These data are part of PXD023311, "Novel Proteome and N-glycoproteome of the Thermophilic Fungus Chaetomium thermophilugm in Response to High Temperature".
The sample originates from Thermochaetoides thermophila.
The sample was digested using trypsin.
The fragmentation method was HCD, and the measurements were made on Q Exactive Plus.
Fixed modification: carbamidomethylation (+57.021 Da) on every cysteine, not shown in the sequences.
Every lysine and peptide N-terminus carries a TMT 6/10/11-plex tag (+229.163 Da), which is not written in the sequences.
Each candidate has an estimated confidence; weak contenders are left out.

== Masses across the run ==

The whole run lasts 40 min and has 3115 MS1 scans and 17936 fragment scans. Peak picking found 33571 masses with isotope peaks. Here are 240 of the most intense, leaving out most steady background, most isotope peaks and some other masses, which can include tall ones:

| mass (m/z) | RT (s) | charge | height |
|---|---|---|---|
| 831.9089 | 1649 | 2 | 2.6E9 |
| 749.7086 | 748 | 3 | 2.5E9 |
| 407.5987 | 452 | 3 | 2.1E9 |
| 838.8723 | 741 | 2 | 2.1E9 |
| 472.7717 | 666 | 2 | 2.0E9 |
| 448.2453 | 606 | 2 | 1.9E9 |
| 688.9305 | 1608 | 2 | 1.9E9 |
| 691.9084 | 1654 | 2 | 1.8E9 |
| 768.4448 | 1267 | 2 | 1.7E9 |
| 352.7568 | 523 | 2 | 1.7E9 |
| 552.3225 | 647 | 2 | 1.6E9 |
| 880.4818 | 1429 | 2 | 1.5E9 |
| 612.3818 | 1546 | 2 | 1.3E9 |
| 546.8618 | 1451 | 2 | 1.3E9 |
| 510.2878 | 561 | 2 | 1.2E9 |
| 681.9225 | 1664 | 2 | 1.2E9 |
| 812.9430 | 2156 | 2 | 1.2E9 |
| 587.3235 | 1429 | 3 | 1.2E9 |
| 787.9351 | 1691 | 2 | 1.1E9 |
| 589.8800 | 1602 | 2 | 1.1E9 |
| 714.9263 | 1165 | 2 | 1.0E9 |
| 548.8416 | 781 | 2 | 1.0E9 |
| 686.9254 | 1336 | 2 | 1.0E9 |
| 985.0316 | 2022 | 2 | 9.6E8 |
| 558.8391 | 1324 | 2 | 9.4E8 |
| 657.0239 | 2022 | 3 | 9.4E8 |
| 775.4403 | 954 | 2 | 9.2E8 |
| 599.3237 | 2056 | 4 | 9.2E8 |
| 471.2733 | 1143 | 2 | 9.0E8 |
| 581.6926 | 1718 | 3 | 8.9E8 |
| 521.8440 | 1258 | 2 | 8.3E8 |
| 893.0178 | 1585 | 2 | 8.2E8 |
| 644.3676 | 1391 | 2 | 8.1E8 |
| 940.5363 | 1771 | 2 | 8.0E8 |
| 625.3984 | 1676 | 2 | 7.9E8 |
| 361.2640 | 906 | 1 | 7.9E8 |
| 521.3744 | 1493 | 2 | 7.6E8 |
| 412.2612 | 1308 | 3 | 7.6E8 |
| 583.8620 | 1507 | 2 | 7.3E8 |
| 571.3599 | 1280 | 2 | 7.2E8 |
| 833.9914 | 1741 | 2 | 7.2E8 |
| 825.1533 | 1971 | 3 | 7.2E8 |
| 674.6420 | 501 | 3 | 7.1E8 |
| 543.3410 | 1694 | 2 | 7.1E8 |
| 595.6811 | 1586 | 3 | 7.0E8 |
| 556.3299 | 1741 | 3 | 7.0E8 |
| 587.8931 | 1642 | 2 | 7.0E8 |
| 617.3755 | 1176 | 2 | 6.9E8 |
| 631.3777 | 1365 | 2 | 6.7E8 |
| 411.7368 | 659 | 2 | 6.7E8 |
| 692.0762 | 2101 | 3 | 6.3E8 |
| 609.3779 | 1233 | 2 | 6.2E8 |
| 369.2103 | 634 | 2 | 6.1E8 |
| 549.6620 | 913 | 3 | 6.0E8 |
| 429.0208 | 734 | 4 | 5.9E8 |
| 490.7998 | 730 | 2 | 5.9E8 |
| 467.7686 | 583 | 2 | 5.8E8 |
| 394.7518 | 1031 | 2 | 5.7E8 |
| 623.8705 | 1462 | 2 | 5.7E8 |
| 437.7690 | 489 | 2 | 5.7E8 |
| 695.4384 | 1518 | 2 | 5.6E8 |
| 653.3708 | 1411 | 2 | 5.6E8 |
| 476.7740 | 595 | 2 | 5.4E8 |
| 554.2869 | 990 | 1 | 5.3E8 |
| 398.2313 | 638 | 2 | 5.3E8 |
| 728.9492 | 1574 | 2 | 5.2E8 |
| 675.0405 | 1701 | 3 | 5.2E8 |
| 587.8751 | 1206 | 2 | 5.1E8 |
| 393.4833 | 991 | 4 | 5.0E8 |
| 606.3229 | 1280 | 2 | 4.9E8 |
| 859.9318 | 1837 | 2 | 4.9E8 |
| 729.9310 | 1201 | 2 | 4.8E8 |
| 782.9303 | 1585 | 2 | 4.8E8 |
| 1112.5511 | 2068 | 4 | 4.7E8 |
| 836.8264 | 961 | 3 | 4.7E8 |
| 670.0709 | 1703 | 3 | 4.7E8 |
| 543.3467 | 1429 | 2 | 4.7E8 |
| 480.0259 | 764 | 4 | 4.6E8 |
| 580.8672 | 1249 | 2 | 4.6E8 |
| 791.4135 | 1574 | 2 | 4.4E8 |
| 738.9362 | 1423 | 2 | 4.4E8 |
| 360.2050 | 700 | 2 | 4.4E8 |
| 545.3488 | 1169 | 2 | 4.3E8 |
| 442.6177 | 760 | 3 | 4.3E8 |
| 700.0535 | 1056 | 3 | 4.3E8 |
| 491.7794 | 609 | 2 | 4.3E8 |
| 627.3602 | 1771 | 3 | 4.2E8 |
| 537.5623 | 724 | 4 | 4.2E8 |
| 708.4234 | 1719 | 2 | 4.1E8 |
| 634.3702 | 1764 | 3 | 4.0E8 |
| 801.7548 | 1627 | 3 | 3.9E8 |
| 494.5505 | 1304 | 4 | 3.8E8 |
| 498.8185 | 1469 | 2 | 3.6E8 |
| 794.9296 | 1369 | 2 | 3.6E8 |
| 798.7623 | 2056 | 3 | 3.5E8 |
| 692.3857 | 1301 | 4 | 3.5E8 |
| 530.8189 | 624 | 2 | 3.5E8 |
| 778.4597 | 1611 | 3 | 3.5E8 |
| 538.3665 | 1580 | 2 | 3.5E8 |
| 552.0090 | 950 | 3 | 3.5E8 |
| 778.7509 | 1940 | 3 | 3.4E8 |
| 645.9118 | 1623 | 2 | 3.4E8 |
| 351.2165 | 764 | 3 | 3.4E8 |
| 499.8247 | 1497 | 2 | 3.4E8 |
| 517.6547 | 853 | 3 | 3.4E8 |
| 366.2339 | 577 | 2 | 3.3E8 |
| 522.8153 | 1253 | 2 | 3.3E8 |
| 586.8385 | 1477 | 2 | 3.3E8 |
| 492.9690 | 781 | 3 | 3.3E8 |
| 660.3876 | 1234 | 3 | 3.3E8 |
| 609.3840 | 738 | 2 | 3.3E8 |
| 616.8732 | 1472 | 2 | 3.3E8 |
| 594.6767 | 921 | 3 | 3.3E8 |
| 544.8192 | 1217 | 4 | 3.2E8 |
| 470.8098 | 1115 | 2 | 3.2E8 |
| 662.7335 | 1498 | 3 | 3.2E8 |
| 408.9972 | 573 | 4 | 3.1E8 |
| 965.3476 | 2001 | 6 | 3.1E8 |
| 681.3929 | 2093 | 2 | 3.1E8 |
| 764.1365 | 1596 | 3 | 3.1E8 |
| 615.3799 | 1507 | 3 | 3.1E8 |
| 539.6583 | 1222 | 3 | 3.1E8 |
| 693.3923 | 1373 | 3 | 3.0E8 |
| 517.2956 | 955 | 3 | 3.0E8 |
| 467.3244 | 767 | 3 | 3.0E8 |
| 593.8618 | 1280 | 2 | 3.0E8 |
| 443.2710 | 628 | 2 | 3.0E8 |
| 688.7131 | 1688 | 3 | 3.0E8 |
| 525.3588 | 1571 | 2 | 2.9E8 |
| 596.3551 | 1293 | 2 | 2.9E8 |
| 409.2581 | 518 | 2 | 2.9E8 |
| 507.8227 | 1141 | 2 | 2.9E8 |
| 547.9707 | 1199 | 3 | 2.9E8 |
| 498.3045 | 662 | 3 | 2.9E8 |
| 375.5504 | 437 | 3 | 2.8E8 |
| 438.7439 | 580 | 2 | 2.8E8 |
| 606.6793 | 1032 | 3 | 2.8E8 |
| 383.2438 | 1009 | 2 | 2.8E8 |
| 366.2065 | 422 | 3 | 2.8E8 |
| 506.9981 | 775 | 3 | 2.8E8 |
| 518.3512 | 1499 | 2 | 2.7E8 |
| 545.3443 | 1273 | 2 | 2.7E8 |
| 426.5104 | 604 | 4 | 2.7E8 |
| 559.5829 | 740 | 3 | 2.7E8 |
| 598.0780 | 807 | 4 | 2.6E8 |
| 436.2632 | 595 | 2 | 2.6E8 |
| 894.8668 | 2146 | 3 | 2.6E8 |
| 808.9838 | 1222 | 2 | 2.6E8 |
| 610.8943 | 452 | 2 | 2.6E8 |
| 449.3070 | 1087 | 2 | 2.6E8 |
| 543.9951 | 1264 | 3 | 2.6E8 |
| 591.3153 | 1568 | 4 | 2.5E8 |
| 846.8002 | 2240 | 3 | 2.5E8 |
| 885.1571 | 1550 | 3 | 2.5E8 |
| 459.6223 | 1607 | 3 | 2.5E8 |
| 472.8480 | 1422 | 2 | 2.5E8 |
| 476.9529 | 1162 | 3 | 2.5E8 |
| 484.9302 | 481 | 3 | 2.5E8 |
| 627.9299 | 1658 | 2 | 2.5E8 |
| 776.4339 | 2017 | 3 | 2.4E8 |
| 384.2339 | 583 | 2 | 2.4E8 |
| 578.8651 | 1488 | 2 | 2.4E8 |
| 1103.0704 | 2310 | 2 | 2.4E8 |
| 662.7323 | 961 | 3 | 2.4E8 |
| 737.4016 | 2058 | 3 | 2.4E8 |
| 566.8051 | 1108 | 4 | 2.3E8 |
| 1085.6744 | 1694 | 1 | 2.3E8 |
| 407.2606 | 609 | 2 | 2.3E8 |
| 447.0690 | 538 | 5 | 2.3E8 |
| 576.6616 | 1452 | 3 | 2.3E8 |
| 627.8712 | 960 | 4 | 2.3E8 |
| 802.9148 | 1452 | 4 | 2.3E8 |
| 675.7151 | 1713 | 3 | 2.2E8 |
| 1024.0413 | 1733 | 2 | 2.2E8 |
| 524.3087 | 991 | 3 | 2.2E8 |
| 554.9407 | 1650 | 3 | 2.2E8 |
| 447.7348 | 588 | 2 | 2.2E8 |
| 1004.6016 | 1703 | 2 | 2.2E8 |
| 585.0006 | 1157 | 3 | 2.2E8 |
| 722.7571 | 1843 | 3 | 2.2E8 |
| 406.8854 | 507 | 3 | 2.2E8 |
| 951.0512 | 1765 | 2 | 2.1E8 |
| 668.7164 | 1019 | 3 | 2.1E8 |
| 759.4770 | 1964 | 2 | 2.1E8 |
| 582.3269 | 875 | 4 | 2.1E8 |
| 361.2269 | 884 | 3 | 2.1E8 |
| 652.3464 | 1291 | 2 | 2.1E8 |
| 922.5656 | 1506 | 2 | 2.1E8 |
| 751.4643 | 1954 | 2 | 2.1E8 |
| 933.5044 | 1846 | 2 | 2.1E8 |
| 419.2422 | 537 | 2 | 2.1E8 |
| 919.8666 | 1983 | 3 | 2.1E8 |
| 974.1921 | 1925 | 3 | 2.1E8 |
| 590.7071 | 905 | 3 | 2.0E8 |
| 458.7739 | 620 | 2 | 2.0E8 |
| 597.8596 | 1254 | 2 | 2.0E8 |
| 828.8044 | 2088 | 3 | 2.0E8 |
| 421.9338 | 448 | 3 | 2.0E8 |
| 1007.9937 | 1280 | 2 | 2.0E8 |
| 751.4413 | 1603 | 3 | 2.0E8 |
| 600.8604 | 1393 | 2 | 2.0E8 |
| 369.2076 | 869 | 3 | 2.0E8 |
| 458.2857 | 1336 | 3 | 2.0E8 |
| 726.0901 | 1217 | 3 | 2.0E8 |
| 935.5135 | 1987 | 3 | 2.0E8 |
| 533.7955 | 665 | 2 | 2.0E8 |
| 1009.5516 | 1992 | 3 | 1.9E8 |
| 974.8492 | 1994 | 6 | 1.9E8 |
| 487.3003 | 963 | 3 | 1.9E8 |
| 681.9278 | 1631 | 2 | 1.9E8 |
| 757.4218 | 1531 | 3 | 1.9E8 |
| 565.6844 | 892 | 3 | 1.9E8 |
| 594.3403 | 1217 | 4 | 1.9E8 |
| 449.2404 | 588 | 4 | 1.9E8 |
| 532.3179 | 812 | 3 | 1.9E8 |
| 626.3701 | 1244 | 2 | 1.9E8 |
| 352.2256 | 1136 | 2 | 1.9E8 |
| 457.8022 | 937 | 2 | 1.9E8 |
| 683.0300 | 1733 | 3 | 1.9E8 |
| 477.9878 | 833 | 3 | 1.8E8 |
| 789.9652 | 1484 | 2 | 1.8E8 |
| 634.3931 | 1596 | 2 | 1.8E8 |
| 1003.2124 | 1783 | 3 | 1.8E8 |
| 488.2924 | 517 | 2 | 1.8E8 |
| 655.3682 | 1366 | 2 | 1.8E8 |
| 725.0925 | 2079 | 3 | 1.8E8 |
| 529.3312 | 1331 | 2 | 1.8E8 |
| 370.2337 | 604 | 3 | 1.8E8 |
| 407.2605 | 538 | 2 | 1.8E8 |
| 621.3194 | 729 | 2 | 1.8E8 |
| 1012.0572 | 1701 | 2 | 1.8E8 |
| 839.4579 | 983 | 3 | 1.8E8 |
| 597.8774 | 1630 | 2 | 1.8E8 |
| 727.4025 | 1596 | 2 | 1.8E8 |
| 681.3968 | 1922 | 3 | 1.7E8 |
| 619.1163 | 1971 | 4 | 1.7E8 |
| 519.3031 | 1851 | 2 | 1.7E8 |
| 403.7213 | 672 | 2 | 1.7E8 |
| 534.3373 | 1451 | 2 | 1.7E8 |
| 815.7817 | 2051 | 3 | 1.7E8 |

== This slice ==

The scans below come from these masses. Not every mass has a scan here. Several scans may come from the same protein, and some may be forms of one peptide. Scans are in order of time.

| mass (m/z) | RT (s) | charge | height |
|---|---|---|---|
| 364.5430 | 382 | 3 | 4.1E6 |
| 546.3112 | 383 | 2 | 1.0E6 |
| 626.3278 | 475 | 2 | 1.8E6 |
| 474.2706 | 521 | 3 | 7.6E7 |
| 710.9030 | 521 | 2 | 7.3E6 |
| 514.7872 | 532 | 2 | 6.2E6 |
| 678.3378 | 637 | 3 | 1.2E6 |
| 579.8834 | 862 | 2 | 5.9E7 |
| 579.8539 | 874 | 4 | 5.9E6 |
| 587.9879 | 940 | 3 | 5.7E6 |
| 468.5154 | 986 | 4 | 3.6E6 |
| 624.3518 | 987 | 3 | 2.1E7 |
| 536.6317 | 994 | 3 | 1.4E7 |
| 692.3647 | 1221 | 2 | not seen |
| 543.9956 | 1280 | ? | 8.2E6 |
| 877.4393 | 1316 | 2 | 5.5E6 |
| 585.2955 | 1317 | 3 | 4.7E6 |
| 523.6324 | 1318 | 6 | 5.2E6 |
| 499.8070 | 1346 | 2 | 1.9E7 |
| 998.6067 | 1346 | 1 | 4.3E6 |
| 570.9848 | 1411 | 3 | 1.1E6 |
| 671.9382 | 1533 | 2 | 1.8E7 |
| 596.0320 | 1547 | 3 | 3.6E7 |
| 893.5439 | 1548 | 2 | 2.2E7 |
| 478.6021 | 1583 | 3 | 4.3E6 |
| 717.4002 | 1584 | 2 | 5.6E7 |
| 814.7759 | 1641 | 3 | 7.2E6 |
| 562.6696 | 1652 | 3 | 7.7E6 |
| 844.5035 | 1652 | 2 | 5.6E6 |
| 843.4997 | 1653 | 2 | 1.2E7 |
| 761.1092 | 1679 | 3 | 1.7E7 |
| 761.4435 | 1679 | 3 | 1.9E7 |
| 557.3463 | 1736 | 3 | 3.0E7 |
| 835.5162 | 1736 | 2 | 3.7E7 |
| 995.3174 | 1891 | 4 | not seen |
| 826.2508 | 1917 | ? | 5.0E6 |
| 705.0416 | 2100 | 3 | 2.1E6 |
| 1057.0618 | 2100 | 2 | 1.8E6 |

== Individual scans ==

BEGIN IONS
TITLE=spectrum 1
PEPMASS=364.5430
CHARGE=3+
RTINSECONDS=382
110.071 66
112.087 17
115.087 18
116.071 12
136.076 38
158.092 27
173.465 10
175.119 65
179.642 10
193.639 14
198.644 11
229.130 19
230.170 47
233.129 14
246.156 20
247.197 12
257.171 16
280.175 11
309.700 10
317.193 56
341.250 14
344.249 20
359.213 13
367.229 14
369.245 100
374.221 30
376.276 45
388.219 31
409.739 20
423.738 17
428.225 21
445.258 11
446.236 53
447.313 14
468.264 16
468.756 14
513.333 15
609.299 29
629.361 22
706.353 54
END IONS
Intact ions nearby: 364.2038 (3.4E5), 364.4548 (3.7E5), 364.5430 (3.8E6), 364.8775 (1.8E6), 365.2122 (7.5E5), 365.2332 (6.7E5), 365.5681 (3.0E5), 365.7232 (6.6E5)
Identified fragments: 175.12 is y1+; 317.19 is y3+; 706.35 is y6+; 446.24 is y4+; 230.17 is whole tag; 136.08 is Imm-Y; 388.22 is b4++; 609.30 is y5+; 158.09 is y1-NH3+; 629.36 is b3-NH3+; 428.23 is y4-H2O+; 246.16 is y2+; 229.13 is y2-NH3+; 423.74 is b5++; 112.09 is Imm-R-NH3; 193.64 is b1++
Call: RPYEAAR
Certainty: 0.99

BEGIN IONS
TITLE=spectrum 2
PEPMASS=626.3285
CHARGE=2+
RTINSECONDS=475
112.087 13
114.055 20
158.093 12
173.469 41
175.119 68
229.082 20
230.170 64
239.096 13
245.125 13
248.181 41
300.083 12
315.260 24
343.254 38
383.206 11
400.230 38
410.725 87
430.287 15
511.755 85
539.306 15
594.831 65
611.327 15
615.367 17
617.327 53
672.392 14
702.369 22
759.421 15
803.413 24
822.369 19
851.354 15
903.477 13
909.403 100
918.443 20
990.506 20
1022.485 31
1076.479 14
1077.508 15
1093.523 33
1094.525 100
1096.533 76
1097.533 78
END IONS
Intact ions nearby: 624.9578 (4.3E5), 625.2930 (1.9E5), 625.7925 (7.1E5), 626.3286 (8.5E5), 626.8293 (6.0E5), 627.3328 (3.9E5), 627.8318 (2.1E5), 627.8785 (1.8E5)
Identified fragments: 909.40 is y11+; 175.12 is y1+; 230.17 is whole tag; 617.33 is precursor-H2O++; 343.25 is b1+; 315.26 is a1+; 990.51 is b10+; 822.37 is y10+; 615.37 is b5+; 430.29 is b2+; 759.42 is b7+; 672.39 is b6+; 903.48 is b9+; 245.13 is y2-NH3+; 112.09 is Imm-R-NH3; 158.09 is y1-NH3+
Call: LSGGAGSSGSSR
Certainty: 0.99

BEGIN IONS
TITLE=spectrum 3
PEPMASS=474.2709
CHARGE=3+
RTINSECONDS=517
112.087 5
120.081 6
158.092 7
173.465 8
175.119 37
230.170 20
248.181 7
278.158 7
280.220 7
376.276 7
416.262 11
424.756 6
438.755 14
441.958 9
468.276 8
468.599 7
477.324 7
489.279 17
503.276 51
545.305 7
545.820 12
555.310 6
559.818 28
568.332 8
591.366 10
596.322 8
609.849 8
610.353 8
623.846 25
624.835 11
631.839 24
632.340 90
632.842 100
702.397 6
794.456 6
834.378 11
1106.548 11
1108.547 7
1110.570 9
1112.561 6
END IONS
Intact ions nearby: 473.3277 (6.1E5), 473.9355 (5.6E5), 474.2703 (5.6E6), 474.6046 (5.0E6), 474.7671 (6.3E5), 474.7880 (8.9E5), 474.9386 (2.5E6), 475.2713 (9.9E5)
Identified fragments: 503.28 is b4++; 175.12 is y1+; 559.82 is b5++; 623.85 is b6++; 230.17 is whole tag; 438.76 is b3++; 416.26 is y3+; 834.38 is y6+; 545.31 is y4+; 158.09 is y1-NH3+; 468.60 is precursor-NH3+++; 112.09 is Imm-R-NH3
Call: KCEELQR
Certainty: 0.99

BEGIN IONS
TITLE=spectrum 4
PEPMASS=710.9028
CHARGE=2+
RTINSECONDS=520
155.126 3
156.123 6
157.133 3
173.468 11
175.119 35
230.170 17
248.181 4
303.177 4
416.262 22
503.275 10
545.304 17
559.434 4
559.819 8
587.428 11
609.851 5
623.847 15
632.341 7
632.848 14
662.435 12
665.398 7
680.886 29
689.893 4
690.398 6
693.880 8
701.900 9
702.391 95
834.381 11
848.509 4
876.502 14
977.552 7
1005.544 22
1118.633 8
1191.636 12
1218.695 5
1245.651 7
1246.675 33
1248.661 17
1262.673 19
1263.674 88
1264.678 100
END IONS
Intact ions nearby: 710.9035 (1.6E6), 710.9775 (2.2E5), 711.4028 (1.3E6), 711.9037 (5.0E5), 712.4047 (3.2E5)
The same neutral mass as scan 3, in a different charge state and at about the same time. Shared peaks include that scan's b4++, b5++, b6++, y1+, y3+, y4+ and y6+.
Identified fragments: 702.39 is precursor-NH3++; 175.12 is y1+; 1005.54 is b4+; 416.26 is y3+; 545.30 is y4+; 230.17 is whole tag; 623.85 is b6++; 876.50 is b3+; 587.43 is b1+; 834.38 is y6+; 503.28 is b4++; 701.90 is precursor-H2O++; 559.82 is b5++; 1118.63 is b5+; 977.55 is a4+; 848.51 is a3+; 559.43 is a1+; 303.18 is y2+
Call: KCEELQR
Certainty: 0.99

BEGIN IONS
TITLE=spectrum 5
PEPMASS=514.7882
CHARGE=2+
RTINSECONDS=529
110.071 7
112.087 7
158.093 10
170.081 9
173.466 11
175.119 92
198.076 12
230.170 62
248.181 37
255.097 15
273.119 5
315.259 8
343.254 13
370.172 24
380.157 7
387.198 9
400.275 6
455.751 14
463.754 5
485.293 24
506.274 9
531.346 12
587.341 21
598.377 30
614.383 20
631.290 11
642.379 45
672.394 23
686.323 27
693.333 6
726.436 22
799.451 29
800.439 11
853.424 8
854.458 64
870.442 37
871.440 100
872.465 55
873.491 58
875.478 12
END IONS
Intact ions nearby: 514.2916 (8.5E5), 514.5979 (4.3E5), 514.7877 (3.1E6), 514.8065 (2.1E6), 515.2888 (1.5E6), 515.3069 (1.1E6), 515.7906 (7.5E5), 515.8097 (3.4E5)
Identified fragments: 175.12 is y1+; 854.46 is b6+; 230.17 is whole tag; 642.38 is b4+; 686.32 is y6+; 370.17 is y3-NH3+; 614.38 is a4+; 343.25 is b1+; 158.09 is y1-NH3+; 387.20 is y3+; 506.27 is precursor-NH3++; 315.26 is a1+; 112.09 is Imm-R-NH3; 400.28 is b2+; 273.12 is y2-NH3+
Call: LGNQPDR
Certainty: 0.35
Not ruled out: another sequence or form (0.65)

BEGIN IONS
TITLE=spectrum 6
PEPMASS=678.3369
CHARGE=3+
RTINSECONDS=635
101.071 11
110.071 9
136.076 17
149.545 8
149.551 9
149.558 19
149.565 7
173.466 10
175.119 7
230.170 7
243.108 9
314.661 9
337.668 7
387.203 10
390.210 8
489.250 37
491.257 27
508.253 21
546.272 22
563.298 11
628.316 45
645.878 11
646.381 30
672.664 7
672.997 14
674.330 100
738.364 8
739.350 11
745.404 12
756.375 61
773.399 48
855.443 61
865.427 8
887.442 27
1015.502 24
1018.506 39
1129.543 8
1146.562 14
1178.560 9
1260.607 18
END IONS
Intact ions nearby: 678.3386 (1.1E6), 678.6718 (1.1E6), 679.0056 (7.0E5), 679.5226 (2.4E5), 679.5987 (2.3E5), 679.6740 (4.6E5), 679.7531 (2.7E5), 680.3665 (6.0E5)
Identified fragments: 674.33 is b5+; 756.38 is y6+; 855.44 is y7+; 773.40 is b6+; 628.32 is y5+; 1018.51 is y8+; 489.25 is b3+; 887.44 is b7+; 491.26 is y4+; 1015.50 is b8+; 546.27 is b4+; 1260.61 is y10+; 136.08 is Imm-Y; 1146.56 is y9+; 673.00 is precursor-NH3+++ M+1; 745.40 is a6+; 101.07 is Imm-Q; 739.35 is y6-NH3+; 314.66 is y5++; 243.11 is internal NQ; 1178.56 is b9+; 110.07 is Imm-H; 1129.54 is y9-NH3+; 390.21 is y3+; 738.36 is y6-H2O+; 672.66 is precursor-NH3+++; 175.12 is y1+; 230.17 is whole tag
Call: GSN(+0.98)GQVNQYVQHTQSR
Certainty: 0.95

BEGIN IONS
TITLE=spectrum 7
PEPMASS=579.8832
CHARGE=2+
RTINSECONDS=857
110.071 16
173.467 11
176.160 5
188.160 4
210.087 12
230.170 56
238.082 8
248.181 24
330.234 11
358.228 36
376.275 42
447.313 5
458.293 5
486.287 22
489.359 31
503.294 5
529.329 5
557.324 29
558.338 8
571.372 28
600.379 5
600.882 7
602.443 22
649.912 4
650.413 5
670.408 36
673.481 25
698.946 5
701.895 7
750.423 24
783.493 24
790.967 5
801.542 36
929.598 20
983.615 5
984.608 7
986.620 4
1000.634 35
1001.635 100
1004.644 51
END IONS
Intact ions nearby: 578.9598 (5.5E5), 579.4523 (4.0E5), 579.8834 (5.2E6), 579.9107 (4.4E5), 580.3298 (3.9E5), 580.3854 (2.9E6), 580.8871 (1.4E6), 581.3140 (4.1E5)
Identified fragments: 230.17 is whole tag; 376.28 is y1+; 670.41 is b5+; 489.36 is y2+; 557.32 is b4+; 571.37 is precursor-NH3++; 673.48 is y4+; 783.49 is b6+; 486.29 is b3+; 602.44 is y3+; 458.29 is a3+; 529.33 is a4+
Call: NAAALLK
Certainty: 0.20
Not ruled out: QAGLALK (0.10); QAGALLK (0.05); another sequence or form (0.65)

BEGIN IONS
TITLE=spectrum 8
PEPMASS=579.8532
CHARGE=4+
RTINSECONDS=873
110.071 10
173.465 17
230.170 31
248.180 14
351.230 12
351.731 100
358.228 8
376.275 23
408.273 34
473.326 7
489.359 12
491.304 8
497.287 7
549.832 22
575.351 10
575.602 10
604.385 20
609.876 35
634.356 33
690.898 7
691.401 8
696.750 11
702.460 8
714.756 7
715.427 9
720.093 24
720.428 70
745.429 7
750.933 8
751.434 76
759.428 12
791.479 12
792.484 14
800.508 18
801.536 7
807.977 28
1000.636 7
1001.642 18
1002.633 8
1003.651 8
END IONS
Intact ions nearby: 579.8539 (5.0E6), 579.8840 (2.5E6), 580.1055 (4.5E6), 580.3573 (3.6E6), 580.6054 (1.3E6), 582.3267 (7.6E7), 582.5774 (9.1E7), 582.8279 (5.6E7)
Identified fragments: 351.73 is b2++; 751.43 is y9++; 609.88 is y6++; 408.27 is b3++; 230.17 is whole tag; 807.98 is y10++; 376.28 is y1+; 549.83 is b6++; 489.36 is y2+; 575.35 is precursor-H2O++++; 575.60 is precursor-NH3++++; 702.46 is b2+
Call: KDIPADNKEELK
Certainty: 0.90

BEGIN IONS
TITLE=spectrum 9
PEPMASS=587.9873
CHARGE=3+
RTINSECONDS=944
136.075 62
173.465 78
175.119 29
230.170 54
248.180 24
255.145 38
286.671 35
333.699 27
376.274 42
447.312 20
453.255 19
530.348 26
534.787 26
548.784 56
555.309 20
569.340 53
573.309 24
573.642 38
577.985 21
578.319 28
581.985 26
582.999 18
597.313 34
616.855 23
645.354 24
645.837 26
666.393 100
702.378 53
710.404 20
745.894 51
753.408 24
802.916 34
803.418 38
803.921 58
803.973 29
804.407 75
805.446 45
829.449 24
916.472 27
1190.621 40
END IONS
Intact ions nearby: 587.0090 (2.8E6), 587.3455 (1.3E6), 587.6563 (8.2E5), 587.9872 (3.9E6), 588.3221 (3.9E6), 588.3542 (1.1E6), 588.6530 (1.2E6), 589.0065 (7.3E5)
Identified fragments: 666.39 is y6+; 136.08 is Imm-Y; 548.78 is b7++; 230.17 is whole tag; 569.34 is y5+; 702.38 is b10++; 745.89 is b11++; 1190.62 is y10+; 255.15 is y2-NH3+; 286.67 is b3++; 597.31 is b8++; 175.12 is y1+; 333.70 is y6++; 916.47 is b6-NH3+; 581.99 is precursor-H2O+++; 645.84 is b9++; 829.45 is y7+; 753.41 is b5-NH3+; 555.31 is b3-NH3+
Call: EGRPTYYPPLSPR
Certainty: 0.99

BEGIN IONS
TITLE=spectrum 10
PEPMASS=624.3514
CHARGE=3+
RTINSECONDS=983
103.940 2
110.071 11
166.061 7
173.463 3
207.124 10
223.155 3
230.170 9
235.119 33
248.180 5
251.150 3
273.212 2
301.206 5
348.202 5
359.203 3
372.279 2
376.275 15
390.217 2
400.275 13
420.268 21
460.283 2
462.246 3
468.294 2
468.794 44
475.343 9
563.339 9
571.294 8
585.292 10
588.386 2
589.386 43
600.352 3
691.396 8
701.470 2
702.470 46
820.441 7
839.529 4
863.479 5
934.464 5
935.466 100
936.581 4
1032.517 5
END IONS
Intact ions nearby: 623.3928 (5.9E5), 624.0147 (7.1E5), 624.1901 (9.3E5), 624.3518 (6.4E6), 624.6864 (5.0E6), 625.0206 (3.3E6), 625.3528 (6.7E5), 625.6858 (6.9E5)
Identified fragments: 935.47 is b6+; 702.47 is y4+; 468.79 is y6++; 589.39 is y3+; 235.12 is internal PH; 420.27 is y5++; 376.28 is y1+; 400.28 is b2+; 110.07 is Imm-H; 207.12 is internal PH-CO; 585.29 is b8++; 563.34 is b3+; 230.17 is whole tag; 475.34 is y2+; 691.40 is b4+; 820.44 is b5+; 348.20 is internal PHI; 1032.52 is b7+; 301.21 is b1+; 839.53 is y5+; 936.58 is y6+; 251.15 is internal HI; 223.16 is internal HI-CO; 462.25 is internal PHIN; 460.28 is y6-NH3++; 372.28 is a2+; 273.21 is a1+
Call: AVYQEDPHINVK
Certainty: 0.99

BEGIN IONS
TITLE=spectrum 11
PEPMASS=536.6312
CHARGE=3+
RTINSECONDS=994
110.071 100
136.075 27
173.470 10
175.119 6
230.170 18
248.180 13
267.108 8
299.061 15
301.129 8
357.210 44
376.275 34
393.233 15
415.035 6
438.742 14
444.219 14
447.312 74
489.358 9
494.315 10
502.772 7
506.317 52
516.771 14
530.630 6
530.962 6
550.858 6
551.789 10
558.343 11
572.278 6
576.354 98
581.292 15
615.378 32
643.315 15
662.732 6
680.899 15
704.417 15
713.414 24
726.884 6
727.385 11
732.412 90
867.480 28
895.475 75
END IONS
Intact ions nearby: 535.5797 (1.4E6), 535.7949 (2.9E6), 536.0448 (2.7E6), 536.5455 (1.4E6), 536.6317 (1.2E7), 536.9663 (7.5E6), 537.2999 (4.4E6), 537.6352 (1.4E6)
Identified fragments: 110.07 is Imm-H; 576.35 is y3+; 732.41 is b4+; 895.48 is b5+; 447.31 is y2+; 506.32 is b2+; 357.21 is y4++; 376.28 is y1+; 867.48 is a5+; 136.08 is Imm-Y; 713.41 is y4+; 230.17 is whole tag; 704.42 is a4+; 393.23 is b1+; 581.29 is b7++; 516.77 is b6++; 438.74 is y5++; 558.34 is y3-H2O+; 551.79 is y7++; 301.13 is internal YH; 267.11 is internal HE; 530.96 is precursor-H2O+++ M+1; 530.63 is precursor-H2O+++
Call: YLPEYHEAK
Certainty: 0.99

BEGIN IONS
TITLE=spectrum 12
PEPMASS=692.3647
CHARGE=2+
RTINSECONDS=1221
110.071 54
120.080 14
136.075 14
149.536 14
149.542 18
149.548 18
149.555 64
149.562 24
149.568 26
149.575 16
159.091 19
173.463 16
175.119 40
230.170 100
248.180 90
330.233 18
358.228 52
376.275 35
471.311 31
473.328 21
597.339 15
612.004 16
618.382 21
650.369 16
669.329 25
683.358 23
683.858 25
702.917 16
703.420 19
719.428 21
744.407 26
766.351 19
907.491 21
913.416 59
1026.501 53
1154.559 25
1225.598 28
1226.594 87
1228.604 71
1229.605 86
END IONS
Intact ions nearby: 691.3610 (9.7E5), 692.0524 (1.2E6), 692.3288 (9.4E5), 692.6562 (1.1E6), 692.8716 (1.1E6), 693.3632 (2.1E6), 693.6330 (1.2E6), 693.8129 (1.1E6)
Identified fragments: 230.17 is whole tag; 913.42 is y9+; 1026.50 is y10+; 358.23 is b1+; 175.12 is y1+; 471.31 is b2+; 683.86 is precursor-NH3++; 683.36 is precursor-H2O++; 618.38 is b3+; 907.49 is b6+; 719.43 is b4+; 766.35 is y8+; 330.23 is a1+; 120.08 is Imm-F
Call: QIFTMGSSAGR
Certainty: 0.99

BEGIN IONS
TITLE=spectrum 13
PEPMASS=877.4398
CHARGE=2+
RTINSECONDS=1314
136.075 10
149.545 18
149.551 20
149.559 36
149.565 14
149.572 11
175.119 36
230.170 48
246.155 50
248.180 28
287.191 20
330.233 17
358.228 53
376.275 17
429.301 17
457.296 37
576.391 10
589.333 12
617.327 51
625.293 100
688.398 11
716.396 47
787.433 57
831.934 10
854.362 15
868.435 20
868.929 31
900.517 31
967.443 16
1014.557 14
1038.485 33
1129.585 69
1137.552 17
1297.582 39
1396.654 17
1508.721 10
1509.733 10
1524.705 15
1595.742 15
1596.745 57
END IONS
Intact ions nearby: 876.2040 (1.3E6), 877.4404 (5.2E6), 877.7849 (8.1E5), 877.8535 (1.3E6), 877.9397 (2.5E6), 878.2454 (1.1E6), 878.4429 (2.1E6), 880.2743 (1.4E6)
Identified fragments: 625.29 is y5+; 1129.59 is b9+; 787.43 is b6+; 358.23 is b2+; 617.33 is b4+; 246.16 is y2+; 230.17 is whole tag; 716.40 is b5+; 1297.58 is y11+; 457.30 is b3+; 175.12 is y1+; 1038.49 is y9+; 900.52 is b7+; 868.93 is precursor-NH3++; 868.44 is precursor-H2O++; 287.19 is b1+; 429.30 is a3+; 1137.55 is y10+; 330.23 is a2+; 1396.65 is y12+; 967.44 is y8+; 854.36 is y7+; 1014.56 is b8+; 589.33 is a4+; 688.40 is a5+; 1509.73 is b12+ M+1; 136.08 is Imm-Y; 1508.72 is b12+
Call: GAVCVALNDYSEAR
Certainty: 0.99

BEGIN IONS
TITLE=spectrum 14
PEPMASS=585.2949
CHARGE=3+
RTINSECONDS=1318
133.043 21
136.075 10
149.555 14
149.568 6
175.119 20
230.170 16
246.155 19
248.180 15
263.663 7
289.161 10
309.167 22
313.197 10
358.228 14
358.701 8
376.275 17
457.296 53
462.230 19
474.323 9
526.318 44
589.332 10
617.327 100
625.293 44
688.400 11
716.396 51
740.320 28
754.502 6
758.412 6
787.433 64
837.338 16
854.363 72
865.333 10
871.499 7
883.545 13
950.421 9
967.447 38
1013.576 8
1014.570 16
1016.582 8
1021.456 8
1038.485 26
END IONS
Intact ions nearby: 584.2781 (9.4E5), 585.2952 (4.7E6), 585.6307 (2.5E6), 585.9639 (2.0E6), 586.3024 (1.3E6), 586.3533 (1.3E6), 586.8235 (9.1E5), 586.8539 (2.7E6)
Same neutral mass as scan 13, at another charge and at about the same time. Shared peaks include scan 13's b5+, b6+, y1+, y2+, y5+, y7+, y8+ and y9+.
Identified fragments: 617.33 is b4+; 854.36 is y7+; 787.43 is b6+; 457.30 is b3+; 716.40 is b5+; 625.29 is y5+; 967.45 is y8+; 740.32 is y6+; 1038.49 is y9+; 133.04 is Imm-C(cam); 175.12 is y1+; 246.16 is y2+; 462.23 is y4+; 837.34 is y7-NH3+; 230.17 is whole tag; 358.23 is b2+; 688.40 is a5+; 589.33 is a4+; 136.08 is Imm-Y; 950.42 is y8-NH3+; 1021.46 is y9-NH3+
Call: GAVCVALNDYSEAR
Certainty: 0.99

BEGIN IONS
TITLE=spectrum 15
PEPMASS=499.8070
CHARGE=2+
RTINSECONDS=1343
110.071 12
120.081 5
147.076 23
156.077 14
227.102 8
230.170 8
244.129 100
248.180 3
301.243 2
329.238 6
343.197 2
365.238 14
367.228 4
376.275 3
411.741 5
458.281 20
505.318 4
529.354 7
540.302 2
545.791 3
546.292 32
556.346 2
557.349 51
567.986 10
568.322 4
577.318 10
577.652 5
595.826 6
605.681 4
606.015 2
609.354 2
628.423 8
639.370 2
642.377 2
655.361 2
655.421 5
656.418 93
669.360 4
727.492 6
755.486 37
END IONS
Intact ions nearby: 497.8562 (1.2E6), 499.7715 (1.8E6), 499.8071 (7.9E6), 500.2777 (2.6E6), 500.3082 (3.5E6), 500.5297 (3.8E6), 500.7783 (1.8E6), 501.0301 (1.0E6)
Identified fragments: 244.13 is y2+; 656.42 is b4+; 557.35 is b3+; 755.49 is b5+; 147.08 is y1+; 458.28 is b2+; 628.42 is a4+; 230.17 is whole tag; 227.10 is y2-NH3+; 529.35 is a3+; 727.49 is a5+; 329.24 is b1+; 301.24 is a1+; 343.20 is y3+
Call: VEVVVPQ
Certainty: 0.99

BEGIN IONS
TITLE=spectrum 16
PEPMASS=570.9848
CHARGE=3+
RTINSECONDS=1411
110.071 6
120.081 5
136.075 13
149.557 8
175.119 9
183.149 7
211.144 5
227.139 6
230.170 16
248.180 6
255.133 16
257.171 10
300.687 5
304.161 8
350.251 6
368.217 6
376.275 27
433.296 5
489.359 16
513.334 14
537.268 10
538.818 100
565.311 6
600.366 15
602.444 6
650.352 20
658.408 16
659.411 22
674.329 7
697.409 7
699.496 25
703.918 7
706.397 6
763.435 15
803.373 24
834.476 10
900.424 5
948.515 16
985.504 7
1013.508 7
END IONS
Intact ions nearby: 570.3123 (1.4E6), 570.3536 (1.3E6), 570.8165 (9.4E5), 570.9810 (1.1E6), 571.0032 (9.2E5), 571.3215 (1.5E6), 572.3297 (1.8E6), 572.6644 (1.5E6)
Identified fragments: 376.28 is y1+; 650.35 is b3+; 948.52 is b6+; 230.17 is whole tag; 763.44 is b4+; 600.37 is y3+; 513.33 is y2+; 136.08 is Imm-Y; 537.27 is b2+; 834.48 is b5+; 257.17 is y2++; 110.07 is Imm-H; 565.31 is precursor-NH3+++; 300.69 is y3++; 120.08 is Imm-F
Call: FCIIANYSHK
Certainty: 0.99
Probably co-isolated: SNENEPLPLIK, 3+, precursor 571.34. Ions: 489.36 is y2+; 602.44 is y3+; 674.33 is b4+; 699.50 is y4+; 803.37 is b5+; 900.42 is b6+; 1013.51 is b7+

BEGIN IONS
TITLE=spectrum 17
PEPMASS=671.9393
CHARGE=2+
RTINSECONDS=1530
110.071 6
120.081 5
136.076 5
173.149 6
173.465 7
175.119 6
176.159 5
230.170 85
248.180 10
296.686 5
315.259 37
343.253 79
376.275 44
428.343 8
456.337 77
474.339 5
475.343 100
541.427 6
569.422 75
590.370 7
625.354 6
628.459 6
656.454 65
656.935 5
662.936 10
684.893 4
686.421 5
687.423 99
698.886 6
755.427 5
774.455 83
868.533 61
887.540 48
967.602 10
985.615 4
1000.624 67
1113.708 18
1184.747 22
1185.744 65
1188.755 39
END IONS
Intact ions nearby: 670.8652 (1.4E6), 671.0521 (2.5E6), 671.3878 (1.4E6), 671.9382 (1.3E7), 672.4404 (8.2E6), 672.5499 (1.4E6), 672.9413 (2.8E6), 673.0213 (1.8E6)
Identified fragments: 475.34 is y2+; 687.42 is y4+; 230.17 is whole tag; 774.46 is y5+; 343.25 is b1+; 456.34 is b2+; 569.42 is b3+; 1000.62 is y7+; 656.45 is b4+; 868.53 is b6+; 887.54 is y6+; 376.28 is y1+; 315.26 is a1+; 662.94 is precursor-H2O++; 967.60 is b7+; 428.34 is a2+; 590.37 is y3+; 541.43 is a3+; 628.46 is a4+
Call: ILLSPDVK
Certainty: 0.99

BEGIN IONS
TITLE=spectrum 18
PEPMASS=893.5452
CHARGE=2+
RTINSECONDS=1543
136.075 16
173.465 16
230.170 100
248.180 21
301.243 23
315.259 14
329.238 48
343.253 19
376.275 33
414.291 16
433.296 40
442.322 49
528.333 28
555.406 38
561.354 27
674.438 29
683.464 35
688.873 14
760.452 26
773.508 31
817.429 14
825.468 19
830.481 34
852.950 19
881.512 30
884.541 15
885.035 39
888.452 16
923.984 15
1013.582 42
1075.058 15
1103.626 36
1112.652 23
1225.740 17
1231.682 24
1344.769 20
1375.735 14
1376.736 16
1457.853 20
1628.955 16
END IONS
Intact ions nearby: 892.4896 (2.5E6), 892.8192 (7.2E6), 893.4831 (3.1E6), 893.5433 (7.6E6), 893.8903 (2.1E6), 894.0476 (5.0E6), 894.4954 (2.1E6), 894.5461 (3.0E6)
Identified fragments: 230.17 is whole tag; 442.32 is b2+; 329.24 is b1+; 1013.58 is b7+; 433.30 is y2+; 885.04 is precursor-NH3++; 555.41 is b3+; 1103.63 is y8+; 683.46 is b4+; 376.28 is y1+; 773.51 is y5+; 674.44 is y4+; 561.35 is y3+; 1231.68 is y9+; 301.24 is a1+; 1112.65 is b8+; 1344.77 is y10+; 1457.85 is y11+; 1225.74 is b9+; 884.54 is precursor-H2O++
Call: VLLQSQDVLQGK
Certainty: 0.99

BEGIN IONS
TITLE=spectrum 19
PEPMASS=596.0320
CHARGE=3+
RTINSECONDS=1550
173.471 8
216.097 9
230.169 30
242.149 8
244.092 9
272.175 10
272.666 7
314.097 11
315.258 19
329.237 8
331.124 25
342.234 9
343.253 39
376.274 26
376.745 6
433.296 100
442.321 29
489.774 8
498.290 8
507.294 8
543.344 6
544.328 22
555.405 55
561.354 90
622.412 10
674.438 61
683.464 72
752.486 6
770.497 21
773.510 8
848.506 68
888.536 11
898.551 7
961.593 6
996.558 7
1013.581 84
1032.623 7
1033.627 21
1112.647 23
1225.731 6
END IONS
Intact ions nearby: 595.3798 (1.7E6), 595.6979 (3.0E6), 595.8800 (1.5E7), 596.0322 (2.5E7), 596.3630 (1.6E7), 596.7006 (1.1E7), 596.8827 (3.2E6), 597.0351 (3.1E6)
Same neutral mass as scan 18, at another charge and at about the same time. The peaks in common include that scan's b7+, b8+, b9+, y1+, y2+, y3+, y4+ and y5+.
Identified fragments: 433.30 is y2+; 561.35 is y3+; 1013.58 is b7+; 683.46 is b4+; 674.44 is y4+; 555.41 is b3+; 230.17 is whole tag; 442.32 is b2+; 376.27 is y1+; 331.12 is internal SQD; 1112.65 is b8+; 544.33 is y3-NH3+; 770.50 is b5+; 888.54 is y6+; 244.09 is internal QD; 216.10 is internal QS; 773.51 is y5+; 329.24 is b1+; 242.15 is internal LQ; 898.55 is b6+; 996.56 is b7-NH3+; 272.67 is y3-NH3++; 543.34 is y3-H2O+; 1225.73 is b9+; 752.49 is b5-H2O+
Call: VLLQSQDVLQGK
Certainty: 0.99

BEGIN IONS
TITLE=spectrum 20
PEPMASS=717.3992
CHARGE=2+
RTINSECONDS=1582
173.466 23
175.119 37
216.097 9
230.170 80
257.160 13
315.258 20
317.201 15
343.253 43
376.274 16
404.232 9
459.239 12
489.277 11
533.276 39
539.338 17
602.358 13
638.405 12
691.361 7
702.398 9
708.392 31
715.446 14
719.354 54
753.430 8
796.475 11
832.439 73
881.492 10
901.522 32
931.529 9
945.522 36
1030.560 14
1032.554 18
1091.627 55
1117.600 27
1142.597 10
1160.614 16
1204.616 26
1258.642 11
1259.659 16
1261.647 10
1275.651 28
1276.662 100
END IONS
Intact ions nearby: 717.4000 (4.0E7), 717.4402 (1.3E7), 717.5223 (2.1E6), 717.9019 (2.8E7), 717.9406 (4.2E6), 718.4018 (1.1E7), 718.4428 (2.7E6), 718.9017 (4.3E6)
Identified fragments: 230.17 is whole tag; 832.44 is b5+; 719.35 is b4+; 533.28 is b3+; 175.12 is y1+; 945.52 is b6+; 901.52 is y7+; 708.39 is precursor-H2O++; 1117.60 is y9+; 1032.55 is b7+; 1160.61 is b8+; 317.20 is b1+; 1030.56 is y8+; 715.45 is y6+; 257.16 is y2-NH3+; 602.36 is y5+; 489.28 is y4+; 1142.60 is b8-H2O+; 216.10 is internal SQ; 404.23 is b2+; 691.36 is a4+
Call: SSEWLLSQVR
Certainty: 0.99

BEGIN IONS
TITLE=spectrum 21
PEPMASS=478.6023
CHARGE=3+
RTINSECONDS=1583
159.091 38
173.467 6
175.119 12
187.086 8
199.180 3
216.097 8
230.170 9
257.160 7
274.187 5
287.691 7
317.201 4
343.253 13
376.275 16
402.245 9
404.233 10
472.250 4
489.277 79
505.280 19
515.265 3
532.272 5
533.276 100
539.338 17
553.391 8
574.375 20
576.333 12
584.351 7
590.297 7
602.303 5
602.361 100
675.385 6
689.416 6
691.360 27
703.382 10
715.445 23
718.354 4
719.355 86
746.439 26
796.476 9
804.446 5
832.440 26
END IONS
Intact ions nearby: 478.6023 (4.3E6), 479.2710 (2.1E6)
Same neutral mass as scan 20, at another charge and at about the same time. Shared peaks include that scan's b2+, b3+, b4+, b5+, y1+, y4+, y5+ and y6+.
Identified fragments: 533.28 is b3+; 602.36 is y5+; 719.36 is b4+; 489.28 is y4+; 159.09 is Imm-W; 691.36 is a4+; 832.44 is b5+; 715.45 is y6+; 505.28 is a3+; 175.12 is y1+; 404.23 is b2+; 402.25 is y3+; 230.17 is whole tag; 216.10 is internal SQ; 257.16 is y2-NH3+; 584.35 is y5-H2O+; 274.19 is y2+; 804.45 is a5+; 472.25 is y4-NH3+; 317.20 is b1+; 515.27 is b3-H2O+
Call: SSEWLLSQVR
Certainty: 0.99

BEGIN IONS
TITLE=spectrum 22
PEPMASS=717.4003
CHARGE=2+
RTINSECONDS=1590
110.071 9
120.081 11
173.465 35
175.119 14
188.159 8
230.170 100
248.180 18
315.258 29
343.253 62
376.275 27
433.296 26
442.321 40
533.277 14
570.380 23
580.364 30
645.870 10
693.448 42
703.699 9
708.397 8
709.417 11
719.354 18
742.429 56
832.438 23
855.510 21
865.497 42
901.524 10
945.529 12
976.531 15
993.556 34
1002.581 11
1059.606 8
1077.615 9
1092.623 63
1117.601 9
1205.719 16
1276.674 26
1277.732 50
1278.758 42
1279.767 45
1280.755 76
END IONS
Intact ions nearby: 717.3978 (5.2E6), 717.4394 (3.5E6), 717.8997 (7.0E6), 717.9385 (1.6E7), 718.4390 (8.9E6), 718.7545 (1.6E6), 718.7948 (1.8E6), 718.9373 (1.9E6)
Same neutral mass as scan 21, in a different charge state and at about the same time. Shared peaks include scan 21's b3+, b4+, b5+ and y1+.
Identified fragments: 230.17 is whole tag; 832.44 is b5+; 719.35 is b4+; 175.12 is y1+; 533.28 is b3+; 945.53 is b6+; 901.52 is y7+; 1117.60 is y9+; 708.40 is precursor-H2O++
Call: SSEWLLSQVR
Certainty: 0.90

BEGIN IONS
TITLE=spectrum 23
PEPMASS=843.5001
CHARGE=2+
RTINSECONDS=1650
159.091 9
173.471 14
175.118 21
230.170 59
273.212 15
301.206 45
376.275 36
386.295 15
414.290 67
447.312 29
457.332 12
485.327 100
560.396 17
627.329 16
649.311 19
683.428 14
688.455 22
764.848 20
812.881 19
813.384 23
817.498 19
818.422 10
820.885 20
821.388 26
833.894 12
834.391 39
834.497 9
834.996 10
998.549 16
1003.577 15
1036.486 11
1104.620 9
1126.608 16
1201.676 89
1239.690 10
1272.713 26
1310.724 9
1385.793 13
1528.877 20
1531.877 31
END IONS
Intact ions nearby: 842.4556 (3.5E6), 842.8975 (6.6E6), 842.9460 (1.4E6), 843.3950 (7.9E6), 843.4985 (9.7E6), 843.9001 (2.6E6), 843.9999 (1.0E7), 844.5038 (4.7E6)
Identified fragments: 485.33 is b3+; 1201.68 is y8+; 414.29 is b2+; 230.17 is whole tag; 301.21 is b1+; 376.28 is y1+; 447.31 is y2+; 1272.71 is y9+; 688.46 is y4+; 817.50 is y5+; 560.40 is y3+; 998.55 is b7+; 1126.61 is b8+; 273.21 is a1+; 386.30 is a2+; 1003.58 is y6+; 683.43 is b5+; 1385.79 is y10+; 457.33 is a3+; 835.00 is precursor-NH3++; 1239.69 is b9+; 159.09 is Imm-W; 1310.72 is b10+; 834.50 is precursor-H2O++; 1104.62 is y7+
Call: ALAPTWEQLAK
Certainty: 0.99

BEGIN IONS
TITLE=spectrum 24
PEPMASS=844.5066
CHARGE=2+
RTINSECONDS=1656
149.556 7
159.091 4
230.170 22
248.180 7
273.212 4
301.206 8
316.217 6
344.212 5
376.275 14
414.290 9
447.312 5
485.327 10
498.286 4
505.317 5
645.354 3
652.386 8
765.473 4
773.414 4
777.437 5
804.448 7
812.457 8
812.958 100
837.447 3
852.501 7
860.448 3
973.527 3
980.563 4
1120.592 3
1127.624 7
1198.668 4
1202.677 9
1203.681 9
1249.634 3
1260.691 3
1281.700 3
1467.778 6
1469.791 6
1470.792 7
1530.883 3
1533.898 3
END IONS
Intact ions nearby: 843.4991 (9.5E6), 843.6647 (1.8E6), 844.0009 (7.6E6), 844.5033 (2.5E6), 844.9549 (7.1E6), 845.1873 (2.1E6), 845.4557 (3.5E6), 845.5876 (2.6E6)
Identified fragments: 230.17 is whole tag; 376.28 is y1+; 485.33 is b3+; 414.29 is b2+; 301.21 is b1+; 447.31 is y2+; 159.09 is Imm-W; 273.21 is a1+
Call: ALAPTWEQLAK as its M+2 isotope
Certainty: 0.80
Not ruled out: another sequence or form (0.20)

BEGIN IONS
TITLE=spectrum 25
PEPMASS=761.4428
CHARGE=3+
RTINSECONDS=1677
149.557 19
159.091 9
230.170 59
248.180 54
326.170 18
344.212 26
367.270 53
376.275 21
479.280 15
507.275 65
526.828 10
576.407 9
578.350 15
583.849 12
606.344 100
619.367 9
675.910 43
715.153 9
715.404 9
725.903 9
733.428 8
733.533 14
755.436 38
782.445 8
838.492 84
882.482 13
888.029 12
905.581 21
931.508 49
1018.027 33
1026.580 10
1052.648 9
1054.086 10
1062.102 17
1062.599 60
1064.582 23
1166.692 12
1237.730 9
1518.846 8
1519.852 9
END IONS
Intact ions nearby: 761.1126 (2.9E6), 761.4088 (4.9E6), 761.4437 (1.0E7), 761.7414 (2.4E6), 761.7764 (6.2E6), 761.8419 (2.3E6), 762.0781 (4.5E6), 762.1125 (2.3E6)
Identified fragments: 606.34 is b3+; 838.49 is y11++; 507.28 is b2+; 230.17 is whole tag; 367.27 is y2++; 931.51 is b6+; 675.91 is y8++; 755.44 is precursor-NH3+++; 344.21 is b1+; 905.58 is y4+; 376.28 is y1+; 326.17 is internal PLD; 578.35 is a3+; 479.28 is a2+; 733.53 is y2+; 583.85 is y6++; 888.03 is y12++; 1166.69 is y6+; 526.83 is y5++; 1026.58 is b7-H2O+; 1052.65 is y5+; 1237.73 is y7+; 619.37 is y7++; 733.43 is y9++
Call: NYVPLDLANFGDKK as its M+1 isotope
Certainty: 0.99

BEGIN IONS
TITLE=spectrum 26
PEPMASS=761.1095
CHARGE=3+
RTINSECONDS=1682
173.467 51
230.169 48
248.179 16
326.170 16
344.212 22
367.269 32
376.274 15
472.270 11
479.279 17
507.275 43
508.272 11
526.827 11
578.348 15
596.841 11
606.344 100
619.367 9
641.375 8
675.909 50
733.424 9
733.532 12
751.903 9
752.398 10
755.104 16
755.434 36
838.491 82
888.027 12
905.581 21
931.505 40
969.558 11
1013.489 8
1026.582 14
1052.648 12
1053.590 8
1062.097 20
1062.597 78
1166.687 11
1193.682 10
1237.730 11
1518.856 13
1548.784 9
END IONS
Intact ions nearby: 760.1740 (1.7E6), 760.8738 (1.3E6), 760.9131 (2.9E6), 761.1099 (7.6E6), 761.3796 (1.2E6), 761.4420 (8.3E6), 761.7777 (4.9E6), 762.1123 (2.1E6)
Identified fragments: 606.34 is b3+; 838.49 is y11++; 675.91 is y8++; 230.17 is whole tag; 507.28 is b2+; 931.51 is b6+; 755.43 is precursor-NH3+++; 367.27 is y2++; 344.21 is b1+; 905.58 is y4+; 479.28 is a2+; 326.17 is internal PLD; 755.10 is precursor-H2O+++; 376.27 is y1+; 578.35 is a3+; 1026.58 is b7-H2O+; 733.53 is y2+; 1052.65 is y5+; 888.03 is y12++; 969.56 is y13++; 1166.69 is y6+; 1237.73 is y7+; 526.83 is y5++; 733.42 is y9++; 1548.78 is b12+; 619.37 is y7++
Call: NYVPLDLANFGDKK
Certainty: 0.99

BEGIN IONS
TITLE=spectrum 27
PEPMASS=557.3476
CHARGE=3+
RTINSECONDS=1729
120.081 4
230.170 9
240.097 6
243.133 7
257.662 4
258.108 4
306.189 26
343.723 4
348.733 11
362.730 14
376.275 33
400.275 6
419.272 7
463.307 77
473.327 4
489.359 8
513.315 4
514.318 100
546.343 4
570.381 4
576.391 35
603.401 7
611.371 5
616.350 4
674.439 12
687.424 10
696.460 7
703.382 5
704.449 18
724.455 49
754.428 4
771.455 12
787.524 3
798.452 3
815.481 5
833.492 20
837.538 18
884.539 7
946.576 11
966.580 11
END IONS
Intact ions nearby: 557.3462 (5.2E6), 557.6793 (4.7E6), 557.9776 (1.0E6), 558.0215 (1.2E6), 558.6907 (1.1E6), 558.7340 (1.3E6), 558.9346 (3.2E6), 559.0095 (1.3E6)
Identified fragments: 514.32 is b3+; 463.31 is y2+; 724.46 is b5+; 576.39 is y3+; 376.28 is y1+; 833.49 is y5+; 704.45 is y4+; 837.54 is b6+; 966.58 is b7+; 946.58 is y6+; 687.42 is y4-NH3+; 230.17 is whole tag; 696.46 is a5+; 243.13 is internal LE; 240.10 is internal EQ-H2O; 400.28 is b2+; 815.48 is y5-H2O+; 611.37 is b4+; 343.72 is y4-H2O++; 258.11 is internal EQ
Call: AVNPLLEQLSK
Certainty: 0.99

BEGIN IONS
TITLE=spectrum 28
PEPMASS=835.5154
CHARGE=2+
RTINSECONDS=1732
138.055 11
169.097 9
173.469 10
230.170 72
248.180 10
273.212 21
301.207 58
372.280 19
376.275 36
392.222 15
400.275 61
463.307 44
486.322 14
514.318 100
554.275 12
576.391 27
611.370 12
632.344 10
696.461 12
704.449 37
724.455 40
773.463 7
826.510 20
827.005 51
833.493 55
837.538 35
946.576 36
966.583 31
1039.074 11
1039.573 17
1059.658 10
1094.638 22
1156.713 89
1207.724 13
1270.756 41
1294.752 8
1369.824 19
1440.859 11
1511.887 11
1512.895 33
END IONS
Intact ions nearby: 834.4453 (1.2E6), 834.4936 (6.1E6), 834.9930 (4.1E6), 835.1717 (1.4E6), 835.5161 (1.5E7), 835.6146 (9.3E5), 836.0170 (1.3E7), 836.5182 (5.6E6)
The same neutral mass as scan 27, in a different charge state and at about the same time. Recurring here: scan 27's b6+, b7+, y1+, y2+, y3+, y4+, y5+ and y6+.
Identified fragments: 514.32 is b3+; 1156.71 is y8+; 230.17 is whole tag; 400.28 is b2+; 301.21 is b1+; 833.49 is y5+; 827.01 is precursor-NH3++; 463.31 is y2+; 1270.76 is y9+; 724.46 is b5+; 704.45 is y4+; 376.28 is y1+; 946.58 is y6+; 837.54 is b6+; 966.58 is b7+; 576.39 is y3+; 1094.64 is b8+; 273.21 is a1+; 826.51 is precursor-H2O++; 1369.82 is y10+; 372.28 is a2+; 486.32 is a3+; 1207.72 is b9+; 611.37 is b4+; 696.46 is a5+; 1059.66 is y7+; 1294.75 is b10+
Call: AVNPLLEQLSK
Certainty: 0.99

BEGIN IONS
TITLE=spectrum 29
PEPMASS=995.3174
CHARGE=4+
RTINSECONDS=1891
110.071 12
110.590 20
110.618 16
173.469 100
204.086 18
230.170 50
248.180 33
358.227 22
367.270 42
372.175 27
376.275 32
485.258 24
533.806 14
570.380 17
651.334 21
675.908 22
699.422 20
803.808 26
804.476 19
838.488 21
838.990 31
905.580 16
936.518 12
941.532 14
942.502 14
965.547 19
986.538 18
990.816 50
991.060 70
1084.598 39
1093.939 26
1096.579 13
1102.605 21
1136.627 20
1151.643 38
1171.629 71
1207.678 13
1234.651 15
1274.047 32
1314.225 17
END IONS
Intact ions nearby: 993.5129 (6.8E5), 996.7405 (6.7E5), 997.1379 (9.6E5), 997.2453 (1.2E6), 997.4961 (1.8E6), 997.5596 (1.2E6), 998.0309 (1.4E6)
Identified fragments: 991.06 is precursor-NH3++++ M+1; 230.17 is whole tag; 990.82 is precursor-NH3++++; 367.27 is y2++; 1151.64 is b18++; 376.28 is y1+; 838.99 is y11++ M+1; 803.81 is y15+++; 675.91 is y8++; 358.23 is b1+; 838.49 is y11++; 1136.63 is y26+++; 699.42 is b4+; 1314.23 is b21++; 570.38 is b3+; 905.58 is y4+; 941.53 is y19+++
Call: QLVEAGASVALANDKNYVPLDLANFGDKK as its M+1 isotope
Certainty: 0.90

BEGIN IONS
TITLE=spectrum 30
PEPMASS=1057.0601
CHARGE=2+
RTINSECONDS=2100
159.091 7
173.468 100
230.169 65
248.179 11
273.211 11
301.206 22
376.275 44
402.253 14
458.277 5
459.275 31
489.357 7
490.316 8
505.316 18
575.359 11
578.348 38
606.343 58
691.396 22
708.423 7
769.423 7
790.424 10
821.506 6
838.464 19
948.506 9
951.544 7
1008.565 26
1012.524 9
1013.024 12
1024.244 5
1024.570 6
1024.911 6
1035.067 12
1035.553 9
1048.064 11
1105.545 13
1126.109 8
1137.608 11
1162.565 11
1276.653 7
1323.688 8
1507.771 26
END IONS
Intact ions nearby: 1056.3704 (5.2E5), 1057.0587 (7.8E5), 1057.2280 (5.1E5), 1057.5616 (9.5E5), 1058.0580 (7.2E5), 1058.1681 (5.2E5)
Identified fragments: 230.17 is whole tag; 606.34 is b4+; 376.28 is y1+; 578.35 is a4+; 459.28 is b3+; 1507.77 is y10+; 1008.57 is y6+; 301.21 is b1+; 691.40 is y3+; 838.46 is y4+; 505.32 is y2+; 402.25 is b2+; 1105.55 is b8+; 273.21 is a1+; 1162.57 is b9+; 1137.61 is y7+; 790.42 is b6+; 1323.69 is y8+; 159.09 is Imm-W; 951.54 is y5+
Call: ATGFPSWEGLFWEK
Certainty: 0.99

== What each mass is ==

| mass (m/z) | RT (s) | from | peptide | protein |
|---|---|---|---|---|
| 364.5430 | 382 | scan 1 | RPYEAAR | 40S ribosomal protein s9-like protein (G0S0Z4) |
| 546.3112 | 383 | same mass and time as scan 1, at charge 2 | RPYEAAR | 40S ribosomal protein s9-like protein (G0S0Z4) |
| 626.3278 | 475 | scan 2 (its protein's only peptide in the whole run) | LSGGAGSSGSSR | PH domain-containing protein (G0S0E0) (rests on one peptide) |
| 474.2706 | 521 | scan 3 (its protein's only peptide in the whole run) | KCEELQR | 60S ribosomal protein L36 (G0SBN1) (rests on one peptide) |
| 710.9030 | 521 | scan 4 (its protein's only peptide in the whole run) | KCEELQR | 60S ribosomal protein L36 (G0SBN1) (rests on one peptide) |
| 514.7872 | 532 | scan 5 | LGNQPDR (only a guess) | Uncharacterized protein (G0S347), if the peptide is right |
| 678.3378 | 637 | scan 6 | GSN(+0.98)GQVNQYVQHTQSR | LisH domain-containing protein (G0S9V0) |
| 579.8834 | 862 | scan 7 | NAAALLK (only a guess) | - |
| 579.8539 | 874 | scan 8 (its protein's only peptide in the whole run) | KDIPADNKEELK | Long-chain fatty acid CoA ligase-like protein (G0S032) (rests on one peptide) |
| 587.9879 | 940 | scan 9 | EGRPTYYPPLSPR | Thioredoxin domain-containing protein (G0S8L0) |
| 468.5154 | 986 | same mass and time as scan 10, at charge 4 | AVYQEDPHINVK | LisH domain-containing protein (G0S9V0) |
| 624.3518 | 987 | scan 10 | AVYQEDPHINVK | LisH domain-containing protein (G0S9V0) |
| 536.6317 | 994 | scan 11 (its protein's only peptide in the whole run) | YLPEYHEAK | Uroporphyrinogen decarboxylase (G0SBI1) (rests on one peptide) |
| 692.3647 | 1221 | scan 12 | QIFTMGSSAGR | Replication factor C subunit 3 (G0RYV6) |
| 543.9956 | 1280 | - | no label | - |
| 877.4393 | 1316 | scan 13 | GAVCVALNDYSEAR | Target of rapamycin complex subunit LST8 (G0SE76) |
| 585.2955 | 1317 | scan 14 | GAVCVALNDYSEAR | Target of rapamycin complex subunit LST8 (G0SE76) |
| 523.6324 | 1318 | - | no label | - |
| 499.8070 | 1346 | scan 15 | VEVVVPQ | Uncharacterized protein (G0S347) |
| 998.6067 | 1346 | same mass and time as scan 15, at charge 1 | VEVVVPQ | Uncharacterized protein (G0S347) |
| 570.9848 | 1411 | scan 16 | FCIIANYSHK | Replication factor C subunit 3 (G0RYV6) |
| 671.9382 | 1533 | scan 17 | ILLSPDVK | Target of rapamycin complex subunit LST8 (G0SE76) |
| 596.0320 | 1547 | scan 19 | VLLQSQDVLQGK | Peptide hydrolase (G0S799) |
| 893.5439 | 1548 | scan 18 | VLLQSQDVLQGK | Peptide hydrolase (G0S799) |
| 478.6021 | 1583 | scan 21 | SSEWLLSQVR | Peptide hydrolase (G0S799) |
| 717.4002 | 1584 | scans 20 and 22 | SSEWLLSQVR | Peptide hydrolase (G0S799) |
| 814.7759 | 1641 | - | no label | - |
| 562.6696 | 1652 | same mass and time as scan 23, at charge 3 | ALAPTWEQLAK | Thioredoxin domain-containing protein (G0S8L0) |
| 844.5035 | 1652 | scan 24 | ALAPTWEQLAK as its M+2 isotope (uncertain) | Thioredoxin domain-containing protein (G0S8L0), if the peptide is right |
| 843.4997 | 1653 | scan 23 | ALAPTWEQLAK | Thioredoxin domain-containing protein (G0S8L0) |
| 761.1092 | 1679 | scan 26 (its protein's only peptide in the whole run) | NYVPLDLANFGDKK | Ankyrin-repeat containing protein (G0S782) (rests on one peptide) |
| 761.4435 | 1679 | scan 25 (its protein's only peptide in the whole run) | NYVPLDLANFGDKK as its M+1 isotope | Ankyrin-repeat containing protein (G0S782) (rests on one peptide) |
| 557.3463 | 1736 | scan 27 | AVNPLLEQLSK | Peptide hydrolase (G0S799) |
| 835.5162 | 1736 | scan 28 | AVNPLLEQLSK | Peptide hydrolase (G0S799) |
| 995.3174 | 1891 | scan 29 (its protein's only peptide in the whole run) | QLVEAGASVALANDKNYVPLDLANFGDKK as its M+1 isotope | Ankyrin-repeat containing protein (G0S782) (rests on one peptide) |
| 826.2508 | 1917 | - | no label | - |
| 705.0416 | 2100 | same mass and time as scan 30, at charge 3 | ATGFPSWEGLFWEK | Putative pre-mRNA splicing factor (G0SFL3) |
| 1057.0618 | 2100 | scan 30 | ATGFPSWEGLFWEK | Putative pre-mRNA splicing factor (G0SFL3) |

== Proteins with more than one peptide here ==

- Scans 6 and 10: 2 peptides of LisH domain-containing protein (CTHT_0047260, G0S9V0, Chaetomium thermophilum). These scans cover residues 75-86 and 159-174 of its 849 residues.
- Scans 9 and 23: 2 peptides of Thioredoxin domain-containing protein (CTHT_0038460, G0S8L0, Chaetomium thermophilum). These scans cover residues 325-335 and 473-485 of its 750 residues. Scan 24 may belong here too.
- Scans 12 and 16: 2 peptides of Replication factor C subunit 3 (CTHT_0000720, G0RYV6, Chaetomium thermophilum). These scans cover residues 135-145 and 183-192 of its 388 residues.
- Scans 13, 14 and 17: 2 peptides of Target of rapamycin complex subunit LST8 (CTHT_0062750, G0SE76, Chaetomium thermophilum). These scans cover residues 213-220 and 306-319 of its 319 residues.
- Scans 18, 19, 20, 21, 22, 27 and 28: 3 peptides of Peptide hydrolase (CTHT_0036100, G0S799, Chaetomium thermophilum). These scans cover residues 104-114, 140-149 and 225-236 of its 407 residues.
- Scans 25, 26 and 29: 2 peptides of Ankyrin-repeat containing protein (CTHT_0027760, G0S782, Chaetomium thermophilum). These scans cover residues 112-140 of its 205 residues.